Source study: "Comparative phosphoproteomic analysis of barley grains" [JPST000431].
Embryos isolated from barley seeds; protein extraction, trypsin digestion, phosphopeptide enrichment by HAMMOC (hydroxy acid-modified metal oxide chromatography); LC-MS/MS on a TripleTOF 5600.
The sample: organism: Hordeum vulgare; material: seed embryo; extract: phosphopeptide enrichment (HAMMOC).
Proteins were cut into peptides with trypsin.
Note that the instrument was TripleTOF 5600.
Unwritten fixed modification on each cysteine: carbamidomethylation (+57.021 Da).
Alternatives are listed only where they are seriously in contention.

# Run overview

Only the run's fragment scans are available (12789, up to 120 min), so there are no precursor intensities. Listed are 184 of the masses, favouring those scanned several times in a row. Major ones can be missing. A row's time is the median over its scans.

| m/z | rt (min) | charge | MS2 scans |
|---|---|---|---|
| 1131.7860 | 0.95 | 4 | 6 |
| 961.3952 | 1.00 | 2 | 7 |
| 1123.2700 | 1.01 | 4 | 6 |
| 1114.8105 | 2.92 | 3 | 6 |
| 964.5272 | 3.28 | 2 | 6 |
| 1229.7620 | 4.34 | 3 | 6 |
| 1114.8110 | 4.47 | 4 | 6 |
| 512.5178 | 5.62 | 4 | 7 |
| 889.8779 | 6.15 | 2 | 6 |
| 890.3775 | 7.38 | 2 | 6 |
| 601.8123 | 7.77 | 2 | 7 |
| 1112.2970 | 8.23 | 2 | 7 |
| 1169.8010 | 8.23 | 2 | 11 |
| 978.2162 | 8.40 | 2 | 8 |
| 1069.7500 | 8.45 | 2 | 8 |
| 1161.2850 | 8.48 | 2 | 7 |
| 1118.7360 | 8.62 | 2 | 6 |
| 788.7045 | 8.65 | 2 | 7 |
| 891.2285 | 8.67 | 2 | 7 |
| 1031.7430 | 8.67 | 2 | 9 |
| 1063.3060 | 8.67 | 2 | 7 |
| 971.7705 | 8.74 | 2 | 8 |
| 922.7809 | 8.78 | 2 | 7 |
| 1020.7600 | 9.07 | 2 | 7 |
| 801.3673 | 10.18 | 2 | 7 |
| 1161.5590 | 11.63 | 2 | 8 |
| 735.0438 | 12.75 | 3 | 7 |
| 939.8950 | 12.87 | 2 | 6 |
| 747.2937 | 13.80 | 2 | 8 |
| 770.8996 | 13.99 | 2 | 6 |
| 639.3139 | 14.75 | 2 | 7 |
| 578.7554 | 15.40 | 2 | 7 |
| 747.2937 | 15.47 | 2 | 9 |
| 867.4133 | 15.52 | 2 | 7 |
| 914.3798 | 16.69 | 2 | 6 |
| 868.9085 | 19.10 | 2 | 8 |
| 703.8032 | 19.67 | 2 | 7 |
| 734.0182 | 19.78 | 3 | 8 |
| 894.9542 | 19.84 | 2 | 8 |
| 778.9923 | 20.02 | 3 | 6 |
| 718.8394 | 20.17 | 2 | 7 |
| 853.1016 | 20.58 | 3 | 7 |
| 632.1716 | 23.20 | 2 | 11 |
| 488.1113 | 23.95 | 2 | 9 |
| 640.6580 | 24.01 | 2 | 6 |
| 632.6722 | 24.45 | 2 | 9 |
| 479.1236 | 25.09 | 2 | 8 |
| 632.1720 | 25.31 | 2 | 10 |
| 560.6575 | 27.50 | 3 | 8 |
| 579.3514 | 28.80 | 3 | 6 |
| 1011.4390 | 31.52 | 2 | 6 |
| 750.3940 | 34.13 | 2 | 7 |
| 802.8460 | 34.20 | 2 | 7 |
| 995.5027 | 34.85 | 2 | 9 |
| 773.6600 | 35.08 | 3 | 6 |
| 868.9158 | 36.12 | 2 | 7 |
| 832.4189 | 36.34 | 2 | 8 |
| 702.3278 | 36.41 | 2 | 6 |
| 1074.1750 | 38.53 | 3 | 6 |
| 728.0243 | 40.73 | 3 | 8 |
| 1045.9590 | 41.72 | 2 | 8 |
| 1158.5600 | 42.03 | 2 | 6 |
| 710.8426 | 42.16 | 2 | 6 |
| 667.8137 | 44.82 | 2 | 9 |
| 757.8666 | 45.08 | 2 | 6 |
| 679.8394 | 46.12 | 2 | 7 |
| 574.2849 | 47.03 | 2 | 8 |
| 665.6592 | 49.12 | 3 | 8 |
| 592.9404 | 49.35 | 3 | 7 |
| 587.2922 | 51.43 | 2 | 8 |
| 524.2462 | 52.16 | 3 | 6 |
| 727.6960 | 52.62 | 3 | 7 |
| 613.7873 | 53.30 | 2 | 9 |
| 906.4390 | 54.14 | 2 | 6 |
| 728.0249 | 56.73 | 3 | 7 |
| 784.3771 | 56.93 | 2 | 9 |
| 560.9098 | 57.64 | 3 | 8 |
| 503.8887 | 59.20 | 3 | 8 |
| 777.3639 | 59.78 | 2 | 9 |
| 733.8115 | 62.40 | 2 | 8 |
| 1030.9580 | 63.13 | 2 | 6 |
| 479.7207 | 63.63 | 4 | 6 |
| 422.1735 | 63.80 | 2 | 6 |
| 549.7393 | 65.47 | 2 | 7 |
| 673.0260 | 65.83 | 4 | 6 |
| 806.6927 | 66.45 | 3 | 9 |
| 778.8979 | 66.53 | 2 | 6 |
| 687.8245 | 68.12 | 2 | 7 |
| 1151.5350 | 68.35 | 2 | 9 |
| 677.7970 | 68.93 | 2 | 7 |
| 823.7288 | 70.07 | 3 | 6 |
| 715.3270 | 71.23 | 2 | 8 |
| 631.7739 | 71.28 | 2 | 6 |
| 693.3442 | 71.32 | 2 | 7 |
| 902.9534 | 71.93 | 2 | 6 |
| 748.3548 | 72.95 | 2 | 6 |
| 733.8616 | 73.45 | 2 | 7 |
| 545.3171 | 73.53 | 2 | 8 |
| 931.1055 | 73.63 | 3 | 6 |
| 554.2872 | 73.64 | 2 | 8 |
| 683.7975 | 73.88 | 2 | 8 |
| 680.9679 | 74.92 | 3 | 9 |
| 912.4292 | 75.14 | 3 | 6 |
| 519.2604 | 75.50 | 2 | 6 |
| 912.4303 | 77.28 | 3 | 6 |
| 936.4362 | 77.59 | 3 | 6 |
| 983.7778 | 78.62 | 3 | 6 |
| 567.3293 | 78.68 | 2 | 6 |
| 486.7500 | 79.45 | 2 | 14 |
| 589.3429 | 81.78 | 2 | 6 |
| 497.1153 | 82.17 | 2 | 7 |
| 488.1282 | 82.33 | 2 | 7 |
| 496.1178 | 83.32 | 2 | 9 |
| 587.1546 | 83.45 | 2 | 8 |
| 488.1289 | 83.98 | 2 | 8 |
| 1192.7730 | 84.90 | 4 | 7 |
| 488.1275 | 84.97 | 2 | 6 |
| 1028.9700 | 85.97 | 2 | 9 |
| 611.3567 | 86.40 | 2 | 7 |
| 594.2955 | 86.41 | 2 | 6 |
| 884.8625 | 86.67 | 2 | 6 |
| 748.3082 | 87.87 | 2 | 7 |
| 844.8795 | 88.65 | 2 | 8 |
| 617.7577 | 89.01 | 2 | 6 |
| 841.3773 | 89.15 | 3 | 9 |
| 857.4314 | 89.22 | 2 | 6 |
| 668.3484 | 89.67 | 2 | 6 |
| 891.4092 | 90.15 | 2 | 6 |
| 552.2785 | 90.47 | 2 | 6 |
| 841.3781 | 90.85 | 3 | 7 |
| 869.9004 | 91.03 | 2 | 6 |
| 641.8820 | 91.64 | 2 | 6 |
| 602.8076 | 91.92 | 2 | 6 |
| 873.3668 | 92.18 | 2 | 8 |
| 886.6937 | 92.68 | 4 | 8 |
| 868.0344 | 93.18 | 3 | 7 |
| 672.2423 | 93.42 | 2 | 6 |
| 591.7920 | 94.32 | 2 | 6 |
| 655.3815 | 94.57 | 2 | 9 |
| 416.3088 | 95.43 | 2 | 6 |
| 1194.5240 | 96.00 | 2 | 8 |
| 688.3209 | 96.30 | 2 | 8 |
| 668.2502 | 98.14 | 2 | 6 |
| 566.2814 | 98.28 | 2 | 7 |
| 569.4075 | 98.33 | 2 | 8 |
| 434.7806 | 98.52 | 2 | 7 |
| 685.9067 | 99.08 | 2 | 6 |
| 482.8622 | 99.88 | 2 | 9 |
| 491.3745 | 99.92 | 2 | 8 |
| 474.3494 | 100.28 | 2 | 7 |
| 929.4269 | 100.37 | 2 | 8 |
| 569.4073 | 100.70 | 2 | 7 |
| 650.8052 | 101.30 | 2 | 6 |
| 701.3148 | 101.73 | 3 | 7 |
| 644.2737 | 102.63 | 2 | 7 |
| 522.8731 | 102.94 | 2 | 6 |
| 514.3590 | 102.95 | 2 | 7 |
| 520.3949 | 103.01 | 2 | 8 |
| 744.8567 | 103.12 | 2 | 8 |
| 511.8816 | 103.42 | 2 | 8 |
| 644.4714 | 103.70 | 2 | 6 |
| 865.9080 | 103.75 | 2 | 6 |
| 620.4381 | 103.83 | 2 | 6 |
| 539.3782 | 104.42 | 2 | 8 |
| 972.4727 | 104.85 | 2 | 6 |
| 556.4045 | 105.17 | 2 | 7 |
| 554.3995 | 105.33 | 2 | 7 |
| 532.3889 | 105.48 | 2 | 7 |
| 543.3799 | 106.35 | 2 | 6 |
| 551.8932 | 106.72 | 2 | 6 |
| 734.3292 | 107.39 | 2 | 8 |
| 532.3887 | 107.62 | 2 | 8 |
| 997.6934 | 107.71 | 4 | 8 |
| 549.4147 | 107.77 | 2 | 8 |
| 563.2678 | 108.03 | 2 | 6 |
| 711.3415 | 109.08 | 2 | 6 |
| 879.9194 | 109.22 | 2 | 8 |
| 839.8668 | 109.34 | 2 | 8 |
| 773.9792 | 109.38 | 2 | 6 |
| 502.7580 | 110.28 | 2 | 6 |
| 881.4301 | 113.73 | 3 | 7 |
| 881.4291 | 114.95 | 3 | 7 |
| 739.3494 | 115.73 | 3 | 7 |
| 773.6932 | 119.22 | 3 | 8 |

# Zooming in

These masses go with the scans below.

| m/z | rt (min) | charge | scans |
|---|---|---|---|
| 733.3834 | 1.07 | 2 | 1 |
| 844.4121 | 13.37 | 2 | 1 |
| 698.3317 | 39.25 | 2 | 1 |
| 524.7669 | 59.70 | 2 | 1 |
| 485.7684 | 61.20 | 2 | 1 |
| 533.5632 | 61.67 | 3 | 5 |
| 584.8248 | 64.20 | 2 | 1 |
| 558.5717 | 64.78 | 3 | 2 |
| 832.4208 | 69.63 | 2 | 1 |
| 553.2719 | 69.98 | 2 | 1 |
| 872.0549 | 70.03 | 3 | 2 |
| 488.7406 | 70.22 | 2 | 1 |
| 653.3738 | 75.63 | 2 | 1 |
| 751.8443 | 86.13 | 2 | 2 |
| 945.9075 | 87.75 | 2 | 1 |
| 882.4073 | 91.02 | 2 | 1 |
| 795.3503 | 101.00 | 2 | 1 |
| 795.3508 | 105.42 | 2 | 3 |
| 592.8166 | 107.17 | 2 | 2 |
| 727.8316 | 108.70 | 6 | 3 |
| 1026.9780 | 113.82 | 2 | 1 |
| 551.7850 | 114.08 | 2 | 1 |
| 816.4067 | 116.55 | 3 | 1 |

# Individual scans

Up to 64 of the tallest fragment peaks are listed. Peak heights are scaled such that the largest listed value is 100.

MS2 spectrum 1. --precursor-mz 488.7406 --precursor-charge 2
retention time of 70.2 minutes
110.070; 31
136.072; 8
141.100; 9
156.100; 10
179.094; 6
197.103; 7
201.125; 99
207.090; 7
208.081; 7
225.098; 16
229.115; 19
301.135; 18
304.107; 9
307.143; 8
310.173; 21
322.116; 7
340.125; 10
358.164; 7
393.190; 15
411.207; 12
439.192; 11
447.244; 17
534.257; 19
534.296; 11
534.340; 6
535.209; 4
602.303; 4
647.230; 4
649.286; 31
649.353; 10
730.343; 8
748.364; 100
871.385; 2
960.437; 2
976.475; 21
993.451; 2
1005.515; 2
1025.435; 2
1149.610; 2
Proposed peptide: DIVDSHYK
Confidence: very strong
Assigned peaks:
m/z 310.173: y2
m/z 447.244: y3
m/z 534.257: y4
m/z 649.286: y5
m/z 748.364: y6
m/z 229.115: b2
m/z 730.343: y6-H2O
m/z 201.125: a2
m/z 110.070: imm(H)
m/z 136.072: imm(Y)

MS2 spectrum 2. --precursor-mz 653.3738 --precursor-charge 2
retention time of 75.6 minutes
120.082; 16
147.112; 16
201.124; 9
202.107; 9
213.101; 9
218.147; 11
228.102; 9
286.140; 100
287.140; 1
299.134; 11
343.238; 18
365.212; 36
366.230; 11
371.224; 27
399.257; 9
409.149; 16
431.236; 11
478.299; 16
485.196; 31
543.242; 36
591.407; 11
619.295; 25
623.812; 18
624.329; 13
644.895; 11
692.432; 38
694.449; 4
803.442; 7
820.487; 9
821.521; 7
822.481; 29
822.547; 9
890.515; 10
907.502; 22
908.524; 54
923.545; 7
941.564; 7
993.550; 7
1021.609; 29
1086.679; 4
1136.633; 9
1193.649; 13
Proposed peptide: LGDLSQTLIFAK
Confidence: very strong
Assigned peaks:
m/z 147.112: y1
m/z 218.147: y2
m/z 365.212: y3
m/z 478.299: y4
m/z 692.432: y6
m/z 820.487: y7
m/z 907.502: y8
m/z 286.140: b3
m/z 201.124: y2-NH3
m/z 890.515: y8-NH3
m/z 120.082: imm(F)

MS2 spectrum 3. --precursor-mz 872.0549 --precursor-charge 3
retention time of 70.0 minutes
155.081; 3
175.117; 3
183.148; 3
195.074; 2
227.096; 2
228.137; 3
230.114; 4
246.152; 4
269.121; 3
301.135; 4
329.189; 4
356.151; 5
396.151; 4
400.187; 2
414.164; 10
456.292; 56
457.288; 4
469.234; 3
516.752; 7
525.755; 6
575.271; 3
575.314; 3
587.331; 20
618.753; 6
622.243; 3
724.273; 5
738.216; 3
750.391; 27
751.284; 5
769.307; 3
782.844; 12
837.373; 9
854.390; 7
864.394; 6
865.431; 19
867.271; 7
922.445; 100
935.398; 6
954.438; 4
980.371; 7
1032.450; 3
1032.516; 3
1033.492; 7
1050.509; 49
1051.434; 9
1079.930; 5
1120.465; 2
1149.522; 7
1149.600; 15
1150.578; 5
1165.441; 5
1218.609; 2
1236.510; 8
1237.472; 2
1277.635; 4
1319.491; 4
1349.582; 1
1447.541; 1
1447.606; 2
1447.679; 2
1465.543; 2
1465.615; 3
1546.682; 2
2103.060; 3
Proposed peptide: AGDST[Phospho]PEELANATQVQGDYMPIAR
Confidence: moderate
Close rivals: AGDS[Phospho]TPEELANATQVQGDYMPIAR, very weak
Too few site-determining ions to place the modification firmly.
Assigned peaks (best match):
m/z 175.117: y1
m/z 246.152: y2
m/z 456.292: y4
m/z 587.331: y5
m/z 750.391: y6
m/z 865.431: y7
m/z 922.445: y8
m/z 1050.509: y9
m/z 525.755: y9²⁺
m/z 1277.635: y11
m/z 2103.060: y19
m/z 867.271: b8
m/z 980.371: b9
m/z 1165.441: b11
m/z 1033.492: y9-NH3
m/z 516.752: y9-H2O²⁺
m/z 414.164: b5-H3PO4
m/z 769.307: b8-H3PO4
m/z 1319.491: b13-H2O
m/z 230.114: TQ internal

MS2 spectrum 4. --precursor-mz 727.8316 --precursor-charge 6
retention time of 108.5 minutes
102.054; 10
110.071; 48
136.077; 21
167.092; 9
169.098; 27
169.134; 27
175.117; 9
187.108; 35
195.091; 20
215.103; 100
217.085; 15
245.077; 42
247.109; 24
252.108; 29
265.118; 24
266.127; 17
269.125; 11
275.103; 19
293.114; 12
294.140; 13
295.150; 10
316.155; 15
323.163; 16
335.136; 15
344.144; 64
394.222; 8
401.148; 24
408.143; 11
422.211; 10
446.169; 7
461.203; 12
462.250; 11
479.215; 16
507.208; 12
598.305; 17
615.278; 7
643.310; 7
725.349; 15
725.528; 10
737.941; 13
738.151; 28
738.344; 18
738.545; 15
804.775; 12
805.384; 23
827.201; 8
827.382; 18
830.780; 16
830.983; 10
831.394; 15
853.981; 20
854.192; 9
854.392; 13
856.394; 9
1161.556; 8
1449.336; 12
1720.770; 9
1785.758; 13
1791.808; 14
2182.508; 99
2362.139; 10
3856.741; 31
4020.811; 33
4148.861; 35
Proposed peptide: not identified

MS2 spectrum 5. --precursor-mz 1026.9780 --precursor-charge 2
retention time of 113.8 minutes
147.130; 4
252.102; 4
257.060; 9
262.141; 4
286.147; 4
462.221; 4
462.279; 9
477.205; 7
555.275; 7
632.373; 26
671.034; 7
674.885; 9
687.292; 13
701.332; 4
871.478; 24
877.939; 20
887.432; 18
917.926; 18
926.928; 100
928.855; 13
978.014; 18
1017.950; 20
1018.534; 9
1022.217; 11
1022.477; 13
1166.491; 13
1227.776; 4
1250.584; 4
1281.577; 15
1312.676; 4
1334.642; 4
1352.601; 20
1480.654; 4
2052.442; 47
Proposed peptide: VTPSTSQADGAS[Phospho]PAAGITVDK
Confidence: strong
Assigned peaks:
m/z 262.141: y2
m/z 632.373: y6
m/z 871.478: y9
m/z 555.275: y11²⁺
m/z 1281.577: y13
m/z 1352.601: y14
m/z 1480.654: y15
m/z 926.928: y19²⁺
m/z 877.939: y19-H3PO4²⁺
m/z 917.926: y19-H2O²⁺

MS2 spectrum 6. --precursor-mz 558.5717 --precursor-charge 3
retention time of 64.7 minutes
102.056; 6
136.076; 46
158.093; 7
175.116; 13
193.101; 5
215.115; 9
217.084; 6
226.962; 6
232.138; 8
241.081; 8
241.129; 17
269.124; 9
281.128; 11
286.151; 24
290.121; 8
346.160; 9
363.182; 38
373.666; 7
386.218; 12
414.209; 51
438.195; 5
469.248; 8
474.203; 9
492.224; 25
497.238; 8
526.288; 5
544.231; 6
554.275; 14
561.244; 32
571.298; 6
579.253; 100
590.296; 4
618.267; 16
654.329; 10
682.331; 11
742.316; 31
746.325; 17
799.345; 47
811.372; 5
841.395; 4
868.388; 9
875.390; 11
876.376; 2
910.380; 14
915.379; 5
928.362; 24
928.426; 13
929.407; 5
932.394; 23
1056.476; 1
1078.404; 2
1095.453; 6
Proposed peptide: REQM[Oxidation]GQEGYSEMGR
Confidence: very strong
Assigned peaks:
m/z 175.116: y1
m/z 232.138: y2
m/z 363.182: y3
m/z 492.224: y4
m/z 579.253: y5
m/z 742.316: y6
m/z 799.345: y7
m/z 286.151: b2
m/z 414.209: b3
m/z 561.244: b4
m/z 281.128: b4²⁺
m/z 618.267: b5
m/z 746.325: b6
m/z 373.666: b6²⁺
m/z 438.195: b7²⁺
m/z 932.394: b8
m/z 1095.453: b9
m/z 158.093: y1-NH3
m/z 215.115: y2-NH3
m/z 346.160: y3-NH3
m/z 910.380: y8-H2O
m/z 269.124: b2-NH3
m/z 682.331: b6-CH4SO
m/z 811.372: b7-CH4SO
m/z 868.388: b8-CH4SO
m/z 915.379: b8-NH3
m/z 386.218: a3
m/z 217.084: SE internal
m/z 102.056: imm(E)
m/z 136.076: imm(Y)

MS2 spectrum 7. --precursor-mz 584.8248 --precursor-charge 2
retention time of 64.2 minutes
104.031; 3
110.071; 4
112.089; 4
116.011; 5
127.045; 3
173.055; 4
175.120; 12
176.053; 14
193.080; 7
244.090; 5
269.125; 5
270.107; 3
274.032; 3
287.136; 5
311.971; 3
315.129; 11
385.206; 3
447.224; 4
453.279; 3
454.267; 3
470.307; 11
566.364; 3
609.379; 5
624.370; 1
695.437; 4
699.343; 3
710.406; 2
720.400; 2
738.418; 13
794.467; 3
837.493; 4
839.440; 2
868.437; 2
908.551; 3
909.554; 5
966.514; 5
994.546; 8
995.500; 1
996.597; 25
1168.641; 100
Proposed peptide: GDAAVERPVVR
Confidence: very strong
Assigned peaks:
m/z 175.120: y1
m/z 470.307: y4
m/z 996.597: y9
m/z 173.055: b2
m/z 244.090: b3
m/z 315.129: b4
m/z 699.343: b7
m/z 994.546: b10
m/z 453.279: y4-NH3
m/z 609.379: y5-NH3
m/z 738.418: y6-NH3
m/z 837.493: y7-NH3
m/z 287.136: a4
m/z 1168.641: precursor

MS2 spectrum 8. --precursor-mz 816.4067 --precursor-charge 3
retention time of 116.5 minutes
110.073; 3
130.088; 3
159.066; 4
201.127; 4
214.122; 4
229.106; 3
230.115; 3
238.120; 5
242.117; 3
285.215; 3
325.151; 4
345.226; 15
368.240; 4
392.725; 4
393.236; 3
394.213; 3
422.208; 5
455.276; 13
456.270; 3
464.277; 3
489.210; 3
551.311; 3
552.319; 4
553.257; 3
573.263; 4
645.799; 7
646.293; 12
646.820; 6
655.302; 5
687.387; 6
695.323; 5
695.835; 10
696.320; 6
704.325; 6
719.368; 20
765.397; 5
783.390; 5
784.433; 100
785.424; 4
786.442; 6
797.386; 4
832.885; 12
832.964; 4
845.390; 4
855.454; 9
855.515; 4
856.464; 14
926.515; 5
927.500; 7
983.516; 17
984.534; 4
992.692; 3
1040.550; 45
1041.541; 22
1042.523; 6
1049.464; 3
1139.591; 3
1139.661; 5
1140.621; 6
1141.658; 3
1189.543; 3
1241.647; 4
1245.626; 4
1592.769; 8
Proposed peptide: RKTS[Phospho]PGSSPASATVGGAAPGGLDAVR
Confidence: weak
Close rivals: RKTSPGSS[Phospho]PASATVGGAAPGGLDAVR, very weak; RKT[Phospho]SPGSSPASATVGGAAPGGLDAVR, very weak
Too few site-determining ions to place the modification firmly.
Assigned peaks (best match):
m/z 345.226: y3
m/z 687.387: y7
m/z 784.433: y8
m/z 392.725: y8²⁺
m/z 855.454: y9
m/z 926.515: y10
m/z 983.516: y11
m/z 1040.550: y12
m/z 553.257: b4
m/z 1049.464: b10
m/z 704.325: b14²⁺
m/z 1592.769: b17
m/z 368.240: b3-H2O
m/z 455.276: b4-H3PO4
m/z 552.319: b5-H3PO4
m/z 1189.543: b12-H2O
m/z 645.799: b13-H2O²⁺
m/z 646.293: b13-NH3²⁺
m/z 695.323: b14-H2O²⁺
m/z 695.835: b14-NH3²⁺
m/z 783.390: b18-H3PO4²⁺
m/z 230.115: ASA internal

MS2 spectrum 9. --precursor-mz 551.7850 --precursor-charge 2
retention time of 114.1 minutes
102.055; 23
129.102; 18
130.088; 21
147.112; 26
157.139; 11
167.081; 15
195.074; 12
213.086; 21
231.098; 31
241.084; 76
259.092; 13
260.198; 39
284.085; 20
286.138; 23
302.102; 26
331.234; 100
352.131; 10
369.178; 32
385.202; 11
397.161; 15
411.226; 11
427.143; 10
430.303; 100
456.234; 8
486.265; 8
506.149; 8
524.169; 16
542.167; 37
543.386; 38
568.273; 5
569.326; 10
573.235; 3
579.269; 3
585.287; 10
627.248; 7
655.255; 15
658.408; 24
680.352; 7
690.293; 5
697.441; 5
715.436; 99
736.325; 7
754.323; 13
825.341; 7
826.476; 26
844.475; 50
Proposed peptide: EEEGDIVALK
Confidence: very strong
Assigned peaks:
m/z 147.112: y1
m/z 260.198: y2
m/z 331.234: y3
m/z 430.303: y4
m/z 543.386: y5
m/z 658.408: y6
m/z 715.436: y7
m/z 844.475: y8
m/z 259.092: b2
m/z 129.102: y1-H2O
m/z 130.088: y1-NH3
m/z 826.476: y8-H2O
m/z 241.084: b2-H2O
m/z 427.143: b4-H2O
m/z 542.167: b5-H2O
m/z 655.255: b6-H2O
m/z 754.323: b7-H2O
m/z 102.055: a1
m/z 231.098: a2
m/z 286.138: GDI internal

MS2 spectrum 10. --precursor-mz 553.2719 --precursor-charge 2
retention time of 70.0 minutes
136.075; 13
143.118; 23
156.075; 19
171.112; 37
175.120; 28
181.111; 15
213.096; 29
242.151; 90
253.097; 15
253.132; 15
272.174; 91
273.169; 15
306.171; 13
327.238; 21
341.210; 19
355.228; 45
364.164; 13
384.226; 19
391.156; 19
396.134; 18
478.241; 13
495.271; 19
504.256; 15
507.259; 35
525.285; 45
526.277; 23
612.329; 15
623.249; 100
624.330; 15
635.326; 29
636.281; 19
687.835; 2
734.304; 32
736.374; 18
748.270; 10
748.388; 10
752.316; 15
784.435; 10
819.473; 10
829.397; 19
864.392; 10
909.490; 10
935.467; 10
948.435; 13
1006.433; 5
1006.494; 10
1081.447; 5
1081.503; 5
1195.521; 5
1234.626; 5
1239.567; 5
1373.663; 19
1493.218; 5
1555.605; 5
Proposed peptide: VAAIQPSS[Phospho]PR
Confidence: strong
Close rivals: VAAIQPS[Phospho]SPR, very weak
Too few site-determining ions to place the modification firmly.
Assigned peaks (best match):
m/z 175.120: y1
m/z 272.174: y2
m/z 623.249: y5
m/z 864.392: y7
m/z 171.112: b2
m/z 242.151: b3
m/z 355.228: b4
m/z 525.285: y5-H3PO4
m/z 143.118: a2
m/z 327.238: a4
m/z 384.226: AAIQ internal

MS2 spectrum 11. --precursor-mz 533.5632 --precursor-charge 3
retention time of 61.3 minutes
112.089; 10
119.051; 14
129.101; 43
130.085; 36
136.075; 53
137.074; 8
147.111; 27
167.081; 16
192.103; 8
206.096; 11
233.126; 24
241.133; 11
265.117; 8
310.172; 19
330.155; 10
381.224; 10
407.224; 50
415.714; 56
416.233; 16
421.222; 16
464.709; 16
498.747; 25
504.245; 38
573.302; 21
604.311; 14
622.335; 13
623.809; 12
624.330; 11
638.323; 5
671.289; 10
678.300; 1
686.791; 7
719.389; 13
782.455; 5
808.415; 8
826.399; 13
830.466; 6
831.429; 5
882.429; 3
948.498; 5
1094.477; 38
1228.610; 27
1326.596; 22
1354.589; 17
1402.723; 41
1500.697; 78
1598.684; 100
Proposed peptide: YTRPSRS[Phospho]PS[Phospho]PYK
Confidence: strong
Close rivals: YTRPS[Phospho]RSPS[Phospho]PYK, very weak
Too few site-determining ions to place the modification firmly.
Assigned peaks (best match):
m/z 147.111: y1
m/z 310.172: y2
m/z 407.224: y3
m/z 671.289: y5
m/z 265.117: b2
m/z 421.222: b3
m/z 464.709: b7²⁺
m/z 129.101: y1-H2O
m/z 130.085: y1-NH3
m/z 573.302: y5-H3PO4
m/z 415.714: b7-H3PO4²⁺
m/z 1094.477: b9-H3PO4
m/z 1354.589: b11-H3PO4
m/z 136.075: imm(Y)

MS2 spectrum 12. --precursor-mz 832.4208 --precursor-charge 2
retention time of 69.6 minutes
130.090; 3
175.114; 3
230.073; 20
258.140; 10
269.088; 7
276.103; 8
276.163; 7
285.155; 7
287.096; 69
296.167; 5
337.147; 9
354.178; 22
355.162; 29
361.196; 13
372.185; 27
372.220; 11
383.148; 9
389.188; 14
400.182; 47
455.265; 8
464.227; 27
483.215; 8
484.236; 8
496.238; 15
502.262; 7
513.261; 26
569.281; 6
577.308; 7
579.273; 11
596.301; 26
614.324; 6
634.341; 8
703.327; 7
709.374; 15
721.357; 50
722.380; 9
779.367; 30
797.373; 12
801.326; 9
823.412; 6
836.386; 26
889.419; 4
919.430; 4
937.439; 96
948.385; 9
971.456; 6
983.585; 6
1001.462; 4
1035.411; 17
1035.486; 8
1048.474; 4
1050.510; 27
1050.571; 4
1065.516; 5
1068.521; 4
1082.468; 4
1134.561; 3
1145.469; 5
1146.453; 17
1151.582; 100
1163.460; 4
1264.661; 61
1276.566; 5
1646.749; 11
Proposed peptide: DNGIITITDSGIGMTR
Confidence: very strong
Assigned peaks:
m/z 175.114: y1
m/z 276.163: y2
m/z 464.227: y4
m/z 577.308: y5
m/z 634.341: y6
m/z 721.357: y7
m/z 836.386: y8
m/z 937.439: y9
m/z 1050.510: y10
m/z 1151.582: y11
m/z 1264.661: y12
m/z 230.073: b2
m/z 287.096: b3
m/z 400.182: b4
m/z 513.261: b5
m/z 614.324: b6
m/z 389.188: y3-H2O
m/z 919.430: y9-H2O
m/z 1134.561: y11-NH3
m/z 269.088: b3-H2O
m/z 383.148: b4-NH3
m/z 496.238: b5-NH3
m/z 596.301: b6-H2O
m/z 709.374: b7-H2O
m/z 372.185: a4
m/z 823.412: precursor-H2O²⁺
m/z 285.155: NGI internal

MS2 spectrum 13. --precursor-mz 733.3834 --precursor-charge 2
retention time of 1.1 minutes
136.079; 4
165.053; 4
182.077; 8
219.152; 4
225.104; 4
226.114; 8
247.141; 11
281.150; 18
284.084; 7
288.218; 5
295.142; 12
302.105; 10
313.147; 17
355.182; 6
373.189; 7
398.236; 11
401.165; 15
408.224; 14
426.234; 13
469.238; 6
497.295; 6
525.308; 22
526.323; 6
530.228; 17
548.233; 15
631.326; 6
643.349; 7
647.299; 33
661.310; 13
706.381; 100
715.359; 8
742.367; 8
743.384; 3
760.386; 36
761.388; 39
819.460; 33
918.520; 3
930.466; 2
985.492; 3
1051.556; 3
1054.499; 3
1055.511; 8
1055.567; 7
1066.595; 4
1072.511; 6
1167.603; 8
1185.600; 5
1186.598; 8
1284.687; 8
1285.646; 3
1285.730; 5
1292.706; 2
Proposed peptide: EGDVFVIPAGSIVY
Confidence: very strong
Assigned peaks:
m/z 281.150: y2
m/z 706.381: y7
m/z 819.460: y8
m/z 918.520: y9
m/z 401.165: b4
m/z 548.233: b5
m/z 647.299: b6
m/z 760.386: b7
m/z 985.492: b10
m/z 1072.511: b11
m/z 1185.600: b12
m/z 1284.687: b13
m/z 284.084: b3-H2O
m/z 530.228: b5-H2O
m/z 742.367: b7-H2O
m/z 1167.603: b12-H2O
m/z 247.141: VF internal
m/z 313.147: PAGS internal
m/z 426.234: PAGSI internal

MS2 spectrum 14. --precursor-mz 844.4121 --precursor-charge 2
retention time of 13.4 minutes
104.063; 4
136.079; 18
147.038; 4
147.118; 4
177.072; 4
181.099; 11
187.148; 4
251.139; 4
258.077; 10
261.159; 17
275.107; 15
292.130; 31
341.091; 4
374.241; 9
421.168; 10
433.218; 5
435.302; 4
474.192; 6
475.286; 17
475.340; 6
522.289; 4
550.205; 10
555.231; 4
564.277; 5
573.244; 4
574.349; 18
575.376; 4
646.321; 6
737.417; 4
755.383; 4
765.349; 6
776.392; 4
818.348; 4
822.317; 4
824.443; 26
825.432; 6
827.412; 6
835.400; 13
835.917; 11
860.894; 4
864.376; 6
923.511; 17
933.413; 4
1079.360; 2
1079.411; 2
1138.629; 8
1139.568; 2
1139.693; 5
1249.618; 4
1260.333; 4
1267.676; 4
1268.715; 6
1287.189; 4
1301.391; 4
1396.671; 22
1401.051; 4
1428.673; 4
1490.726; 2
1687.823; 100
Proposed peptide: YQEENTVSYVTLNK
Confidence: very strong
Assigned peaks:
m/z 261.159: y2
m/z 374.241: y3
m/z 475.286: y4
m/z 574.349: y5
m/z 737.417: y6
m/z 824.443: y7
m/z 923.511: y8
m/z 1138.629: y10
m/z 1267.676: y11
m/z 1396.671: y12
m/z 292.130: b2
m/z 421.168: b3
m/z 550.205: b4
m/z 864.376: b7
m/z 1249.618: y11-H2O
m/z 275.107: b2-NH3
m/z 933.413: b8-H2O
m/z 835.400: precursor-H2O²⁺

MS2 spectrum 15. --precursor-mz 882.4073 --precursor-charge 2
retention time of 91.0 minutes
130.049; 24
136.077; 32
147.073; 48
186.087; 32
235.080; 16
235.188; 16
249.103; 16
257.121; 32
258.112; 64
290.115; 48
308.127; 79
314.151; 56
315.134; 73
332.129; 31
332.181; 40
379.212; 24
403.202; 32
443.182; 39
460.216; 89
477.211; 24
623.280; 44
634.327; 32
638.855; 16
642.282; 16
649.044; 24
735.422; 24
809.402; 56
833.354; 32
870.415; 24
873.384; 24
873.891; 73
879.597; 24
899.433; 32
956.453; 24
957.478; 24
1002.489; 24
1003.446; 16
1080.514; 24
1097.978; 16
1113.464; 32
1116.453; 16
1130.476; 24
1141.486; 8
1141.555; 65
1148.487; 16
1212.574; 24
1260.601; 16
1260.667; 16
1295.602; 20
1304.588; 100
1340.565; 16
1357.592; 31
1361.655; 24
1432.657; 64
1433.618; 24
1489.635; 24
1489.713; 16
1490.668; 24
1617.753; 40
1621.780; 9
Proposed peptide: GSYVQVQHGGQYGAGQQ
Confidence: very strong
Assigned peaks:
m/z 460.216: y5
m/z 623.280: y6
m/z 1130.476: y11
m/z 308.127: b3
m/z 634.327: b6
m/z 899.433: b8
m/z 956.453: b9
m/z 1141.555: b11
m/z 1304.588: b12
m/z 1432.657: b14
m/z 1617.753: b16
m/z 130.049: y1-NH3
m/z 258.112: y2-NH3
m/z 315.134: y3-NH3
m/z 443.182: y5-NH3
m/z 1113.464: y11-NH3
m/z 290.115: b3-H2O
m/z 873.891: precursor-NH3²⁺
m/z 186.087: GQ internal
m/z 136.077: imm(Y)

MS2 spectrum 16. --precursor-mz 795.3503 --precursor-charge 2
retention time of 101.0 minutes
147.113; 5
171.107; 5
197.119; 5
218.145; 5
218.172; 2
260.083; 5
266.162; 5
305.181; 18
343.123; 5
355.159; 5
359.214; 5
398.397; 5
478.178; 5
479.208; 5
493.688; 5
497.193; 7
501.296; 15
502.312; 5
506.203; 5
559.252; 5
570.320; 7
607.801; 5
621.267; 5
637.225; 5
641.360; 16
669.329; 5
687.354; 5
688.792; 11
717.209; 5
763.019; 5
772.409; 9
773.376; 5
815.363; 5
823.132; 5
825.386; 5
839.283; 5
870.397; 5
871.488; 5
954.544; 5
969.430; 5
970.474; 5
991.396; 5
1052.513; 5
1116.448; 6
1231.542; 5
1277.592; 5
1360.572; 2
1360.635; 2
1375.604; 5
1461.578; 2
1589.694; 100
Proposed peptide: ITSGDM[Oxidation]VMAS[Phospho]PVSAK
Confidence: strong
Assigned peaks:
m/z 147.113: y1
m/z 305.181: y3
m/z 501.296: y5
m/z 969.430: y9
m/z 621.267: b6
m/z 570.320: y6-H3PO4
m/z 641.360: y7-H3PO4
m/z 772.409: y8-H3PO4
m/z 871.488: y9-H3PO4
m/z 1277.592: y13-H3PO4
m/z 1589.694: precursor

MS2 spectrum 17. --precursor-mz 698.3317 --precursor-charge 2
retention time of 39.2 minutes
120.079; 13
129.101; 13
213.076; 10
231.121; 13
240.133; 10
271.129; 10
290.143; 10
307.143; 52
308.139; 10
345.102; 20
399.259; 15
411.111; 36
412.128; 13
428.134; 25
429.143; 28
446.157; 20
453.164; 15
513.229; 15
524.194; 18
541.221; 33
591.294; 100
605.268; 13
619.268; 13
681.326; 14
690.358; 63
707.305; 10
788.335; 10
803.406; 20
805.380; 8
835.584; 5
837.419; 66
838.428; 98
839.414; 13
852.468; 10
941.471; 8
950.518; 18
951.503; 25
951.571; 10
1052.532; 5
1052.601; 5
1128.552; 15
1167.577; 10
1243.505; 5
Proposed peptide: DNDTLFVGNICK
Confidence: very strong
Assigned peaks:
m/z 307.143: y2
m/z 591.294: y5
m/z 690.358: y6
m/z 837.419: y7
m/z 950.518: y8
m/z 345.102: b3
m/z 446.157: b4
m/z 805.380: b7
m/z 129.101: y1-H2O
m/z 428.134: b4-H2O
m/z 541.221: b5-H2O
m/z 788.335: b7-NH3
m/z 120.079: imm(F)

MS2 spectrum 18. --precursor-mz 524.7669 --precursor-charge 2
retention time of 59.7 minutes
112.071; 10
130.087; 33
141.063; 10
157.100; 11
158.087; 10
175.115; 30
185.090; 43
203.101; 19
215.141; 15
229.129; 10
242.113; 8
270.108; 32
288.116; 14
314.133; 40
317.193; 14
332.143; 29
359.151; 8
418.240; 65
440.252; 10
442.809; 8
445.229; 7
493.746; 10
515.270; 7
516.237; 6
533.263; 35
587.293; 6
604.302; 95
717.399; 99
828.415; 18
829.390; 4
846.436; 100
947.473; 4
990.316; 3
Proposed peptide: TTEIADTAAR
Confidence: very strong
Assigned peaks:
m/z 317.193: y3
m/z 418.240: y4
m/z 533.263: y5
m/z 604.302: y6
m/z 717.399: y7
m/z 846.436: y8
m/z 947.473: y9
m/z 203.101: b2
m/z 332.143: b3
m/z 445.229: b4
m/z 229.129: y2-NH3
m/z 516.237: y5-NH3
m/z 828.415: y8-H2O
m/z 829.390: y8-NH3
m/z 185.090: b2-H2O
m/z 314.133: b3-H2O
m/z 270.108: ADT-H2O internal
m/z 288.116: ADT internal

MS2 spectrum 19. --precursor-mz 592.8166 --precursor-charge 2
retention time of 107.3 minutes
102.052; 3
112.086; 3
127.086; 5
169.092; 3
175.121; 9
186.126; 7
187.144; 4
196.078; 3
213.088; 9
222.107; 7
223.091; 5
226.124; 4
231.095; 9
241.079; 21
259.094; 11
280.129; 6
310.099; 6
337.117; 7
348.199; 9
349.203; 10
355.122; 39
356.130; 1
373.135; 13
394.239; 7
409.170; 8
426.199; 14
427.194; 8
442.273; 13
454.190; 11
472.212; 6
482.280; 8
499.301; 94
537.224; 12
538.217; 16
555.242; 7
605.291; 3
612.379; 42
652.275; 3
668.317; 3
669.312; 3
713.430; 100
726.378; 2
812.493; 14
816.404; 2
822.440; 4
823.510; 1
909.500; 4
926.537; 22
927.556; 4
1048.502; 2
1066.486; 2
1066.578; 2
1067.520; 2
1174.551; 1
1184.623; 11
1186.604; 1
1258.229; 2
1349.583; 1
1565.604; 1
Proposed peptide: EENVTLGPAVR
Confidence: very strong
Assigned peaks:
m/z 175.121: y1
m/z 442.273: y4
m/z 499.301: y5
m/z 612.379: y6
m/z 713.430: y7
m/z 812.493: y8
m/z 926.537: y9
m/z 259.094: b2
m/z 373.135: b3
m/z 472.212: b4
m/z 482.280: y5-NH3
m/z 909.500: y9-NH3
m/z 241.079: b2-H2O
m/z 355.122: b3-H2O
m/z 454.190: b4-H2O
m/z 555.242: b5-H2O
m/z 668.317: b6-H2O
m/z 669.312: b6-NH3
m/z 231.095: a2
m/z 1184.623: precursor
m/z 112.086: imm(R-NH3)

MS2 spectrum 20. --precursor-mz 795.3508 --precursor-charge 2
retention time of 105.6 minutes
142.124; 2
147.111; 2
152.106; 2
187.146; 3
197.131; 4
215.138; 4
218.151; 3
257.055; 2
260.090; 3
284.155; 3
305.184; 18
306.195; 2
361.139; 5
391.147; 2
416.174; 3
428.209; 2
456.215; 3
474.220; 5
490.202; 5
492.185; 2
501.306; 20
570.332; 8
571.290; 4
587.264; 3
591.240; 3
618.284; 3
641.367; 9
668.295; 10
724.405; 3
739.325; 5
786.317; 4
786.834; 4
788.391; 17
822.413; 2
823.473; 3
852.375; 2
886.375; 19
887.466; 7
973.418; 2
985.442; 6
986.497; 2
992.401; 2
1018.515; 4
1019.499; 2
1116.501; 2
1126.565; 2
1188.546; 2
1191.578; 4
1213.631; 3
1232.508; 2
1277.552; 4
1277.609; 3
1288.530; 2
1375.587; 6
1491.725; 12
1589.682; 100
The same precursor as scan 16, but 5 min later. A modification may sit on another residue here, which would move the fragments between the two sites. Recurring here: scan 16's y1, y3 and y5.
Proposed peptide: ITSGDMVM[Oxidation]AS[Phospho]PVSAK
Confidence: very strong
Assigned peaks:
m/z 147.111: y1
m/z 218.151: y2
m/z 305.184: y3
m/z 501.306: y5
m/z 668.295: y6
m/z 739.325: y7
m/z 886.375: y8
m/z 985.442: y9
m/z 1116.501: y10
m/z 1288.530: y12
m/z 1375.587: y13
m/z 215.138: b2
m/z 474.220: b5
m/z 570.332: y6-H3PO4
m/z 641.367: y7-H3PO4
m/z 788.391: y8-H3PO4
m/z 887.466: y9-H3PO4
m/z 1018.515: y10-H3PO4
m/z 1277.609: y13-H3PO4
m/z 197.131: b2-H2O
m/z 284.155: b3-H2O
m/z 456.215: b5-H2O
m/z 187.146: a2
m/z 786.834: precursor-NH3²⁺
m/z 260.090: SGD internal
m/z 361.139: TSGD internal

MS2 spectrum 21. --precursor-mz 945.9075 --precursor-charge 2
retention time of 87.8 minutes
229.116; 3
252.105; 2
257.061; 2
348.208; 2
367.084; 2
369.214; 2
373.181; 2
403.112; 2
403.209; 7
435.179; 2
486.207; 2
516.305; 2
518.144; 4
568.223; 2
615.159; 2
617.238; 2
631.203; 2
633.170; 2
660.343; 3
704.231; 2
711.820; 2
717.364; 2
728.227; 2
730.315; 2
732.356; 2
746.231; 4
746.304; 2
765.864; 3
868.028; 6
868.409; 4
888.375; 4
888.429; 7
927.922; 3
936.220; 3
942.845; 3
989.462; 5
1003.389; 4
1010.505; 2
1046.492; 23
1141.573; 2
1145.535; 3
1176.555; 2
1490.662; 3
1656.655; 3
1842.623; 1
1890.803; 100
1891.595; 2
Proposed peptide: IDN[Deamidated]GDDDVGTGGGGGSLGGGGR
Confidence: strong
Assigned peaks:
m/z 403.209: y5
m/z 660.343: y8
m/z 717.364: y9
m/z 888.429: y12
m/z 989.462: y13
m/z 1046.492: y14
m/z 1490.662: y18
m/z 229.116: b2
m/z 1003.389: b10
m/z 728.227: b7-H2O
m/z 1890.803: precursor
m/z 403.112: DN[Deamidated]GD internal

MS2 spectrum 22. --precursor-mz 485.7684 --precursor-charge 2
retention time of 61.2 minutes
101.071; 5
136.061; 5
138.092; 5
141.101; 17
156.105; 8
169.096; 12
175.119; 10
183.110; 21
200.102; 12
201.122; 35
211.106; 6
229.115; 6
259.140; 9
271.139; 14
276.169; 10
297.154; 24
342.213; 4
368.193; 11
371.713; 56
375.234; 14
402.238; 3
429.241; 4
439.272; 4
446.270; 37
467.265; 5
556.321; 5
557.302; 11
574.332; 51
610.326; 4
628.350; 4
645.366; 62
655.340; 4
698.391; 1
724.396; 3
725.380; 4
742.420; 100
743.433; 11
Proposed peptide: EVPAQAVTR
Confidence: very strong
Assigned peaks:
m/z 175.119: y1
m/z 276.169: y2
m/z 375.234: y3
m/z 446.270: y4
m/z 574.332: y5
m/z 645.366: y6
m/z 742.420: y7
m/z 371.713: y7²⁺
m/z 229.115: b2
m/z 259.140: y2-NH3
m/z 429.241: y4-NH3
m/z 556.321: y5-H2O
m/z 557.302: y5-NH3
m/z 211.106: b2-H2O
m/z 201.122: a2
m/z 141.101: PA-CO internal
m/z 169.096: PA internal
m/z 200.102: AQ internal
m/z 271.139: AQA internal
m/z 297.154: PAQ internal
m/z 368.193: PAQA internal
m/z 101.071: imm(Q)

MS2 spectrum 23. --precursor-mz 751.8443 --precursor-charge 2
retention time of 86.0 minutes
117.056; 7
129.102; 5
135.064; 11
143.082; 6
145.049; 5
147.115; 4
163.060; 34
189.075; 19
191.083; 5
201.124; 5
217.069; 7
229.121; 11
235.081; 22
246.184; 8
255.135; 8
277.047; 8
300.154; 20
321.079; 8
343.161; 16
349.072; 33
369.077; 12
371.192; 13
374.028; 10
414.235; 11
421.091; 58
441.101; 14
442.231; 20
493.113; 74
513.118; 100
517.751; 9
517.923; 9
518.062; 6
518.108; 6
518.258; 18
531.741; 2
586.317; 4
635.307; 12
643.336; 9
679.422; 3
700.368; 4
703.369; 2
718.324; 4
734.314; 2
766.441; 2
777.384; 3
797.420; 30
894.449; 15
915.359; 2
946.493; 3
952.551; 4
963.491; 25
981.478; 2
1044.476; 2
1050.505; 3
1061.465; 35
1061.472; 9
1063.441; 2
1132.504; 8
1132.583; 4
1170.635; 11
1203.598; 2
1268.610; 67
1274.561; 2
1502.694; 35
Proposed peptide: VEAAAPS[Phospho]PGPANDVK
Confidence: very strong
Assigned peaks:
m/z 147.115: y1
m/z 246.184: y2
m/z 643.336: y6
m/z 700.368: y7
m/z 797.420: y8
m/z 1061.465: y10
m/z 1132.504: y11
m/z 1274.561: y13
m/z 229.121: b2
m/z 300.154: b3
m/z 371.192: b4
m/z 442.231: b5
m/z 129.102: y1-H2O
m/z 963.491: y10-H3PO4
m/z 201.124: a2
m/z 414.235: a5
m/z 1502.694: precursor
m/z 343.161: EAAA internal

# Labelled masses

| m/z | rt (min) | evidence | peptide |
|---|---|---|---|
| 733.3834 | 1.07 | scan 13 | EGDVFVIPAGSIVY |
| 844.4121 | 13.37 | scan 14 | YQEENTVSYVTLNK |
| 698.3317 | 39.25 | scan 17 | DNDTLFVGNICK |
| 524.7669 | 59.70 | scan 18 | TTEIADTAAR |
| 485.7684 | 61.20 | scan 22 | EVPAQAVTR |
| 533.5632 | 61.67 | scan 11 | YTRPSRS[Phospho]PS[Phospho]PYK (site uncertain) |
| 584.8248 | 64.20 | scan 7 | GDAAVERPVVR |
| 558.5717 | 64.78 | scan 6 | REQM[Oxidation]GQEGYSEMGR |
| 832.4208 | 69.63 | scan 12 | DNGIITITDSGIGMTR |
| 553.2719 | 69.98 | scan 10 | VAAIQPSS[Phospho]PR (site uncertain) |
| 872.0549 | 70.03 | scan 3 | AGDST[Phospho]PEELANATQVQGDYMPIAR (site uncertain) |
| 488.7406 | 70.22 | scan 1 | DIVDSHYK |
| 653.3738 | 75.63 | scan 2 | LGDLSQTLIFAK |
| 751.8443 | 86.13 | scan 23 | VEAAAPS[Phospho]PGPANDVK |
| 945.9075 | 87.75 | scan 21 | IDN[Deamidated]GDDDVGTGGGGGSLGGGGR |
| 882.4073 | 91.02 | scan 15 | GSYVQVQHGGQYGAGQQ |
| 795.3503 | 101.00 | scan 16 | ITSGDM[Oxidation]VMAS[Phospho]PVSAK |
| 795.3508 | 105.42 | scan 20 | ITSGDMVM[Oxidation]AS[Phospho]PVSAK |
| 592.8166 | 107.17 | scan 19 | EENVTLGPAVR |
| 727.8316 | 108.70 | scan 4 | unlabelled |
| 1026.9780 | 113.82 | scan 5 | VTPSTSQADGAS[Phospho]PAAGITVDK |
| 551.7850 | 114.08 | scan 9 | EEEGDIVALK |
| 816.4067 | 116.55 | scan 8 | RKTS[Phospho]PGSSPASATVGGAAPGGLDAVR (site uncertain) |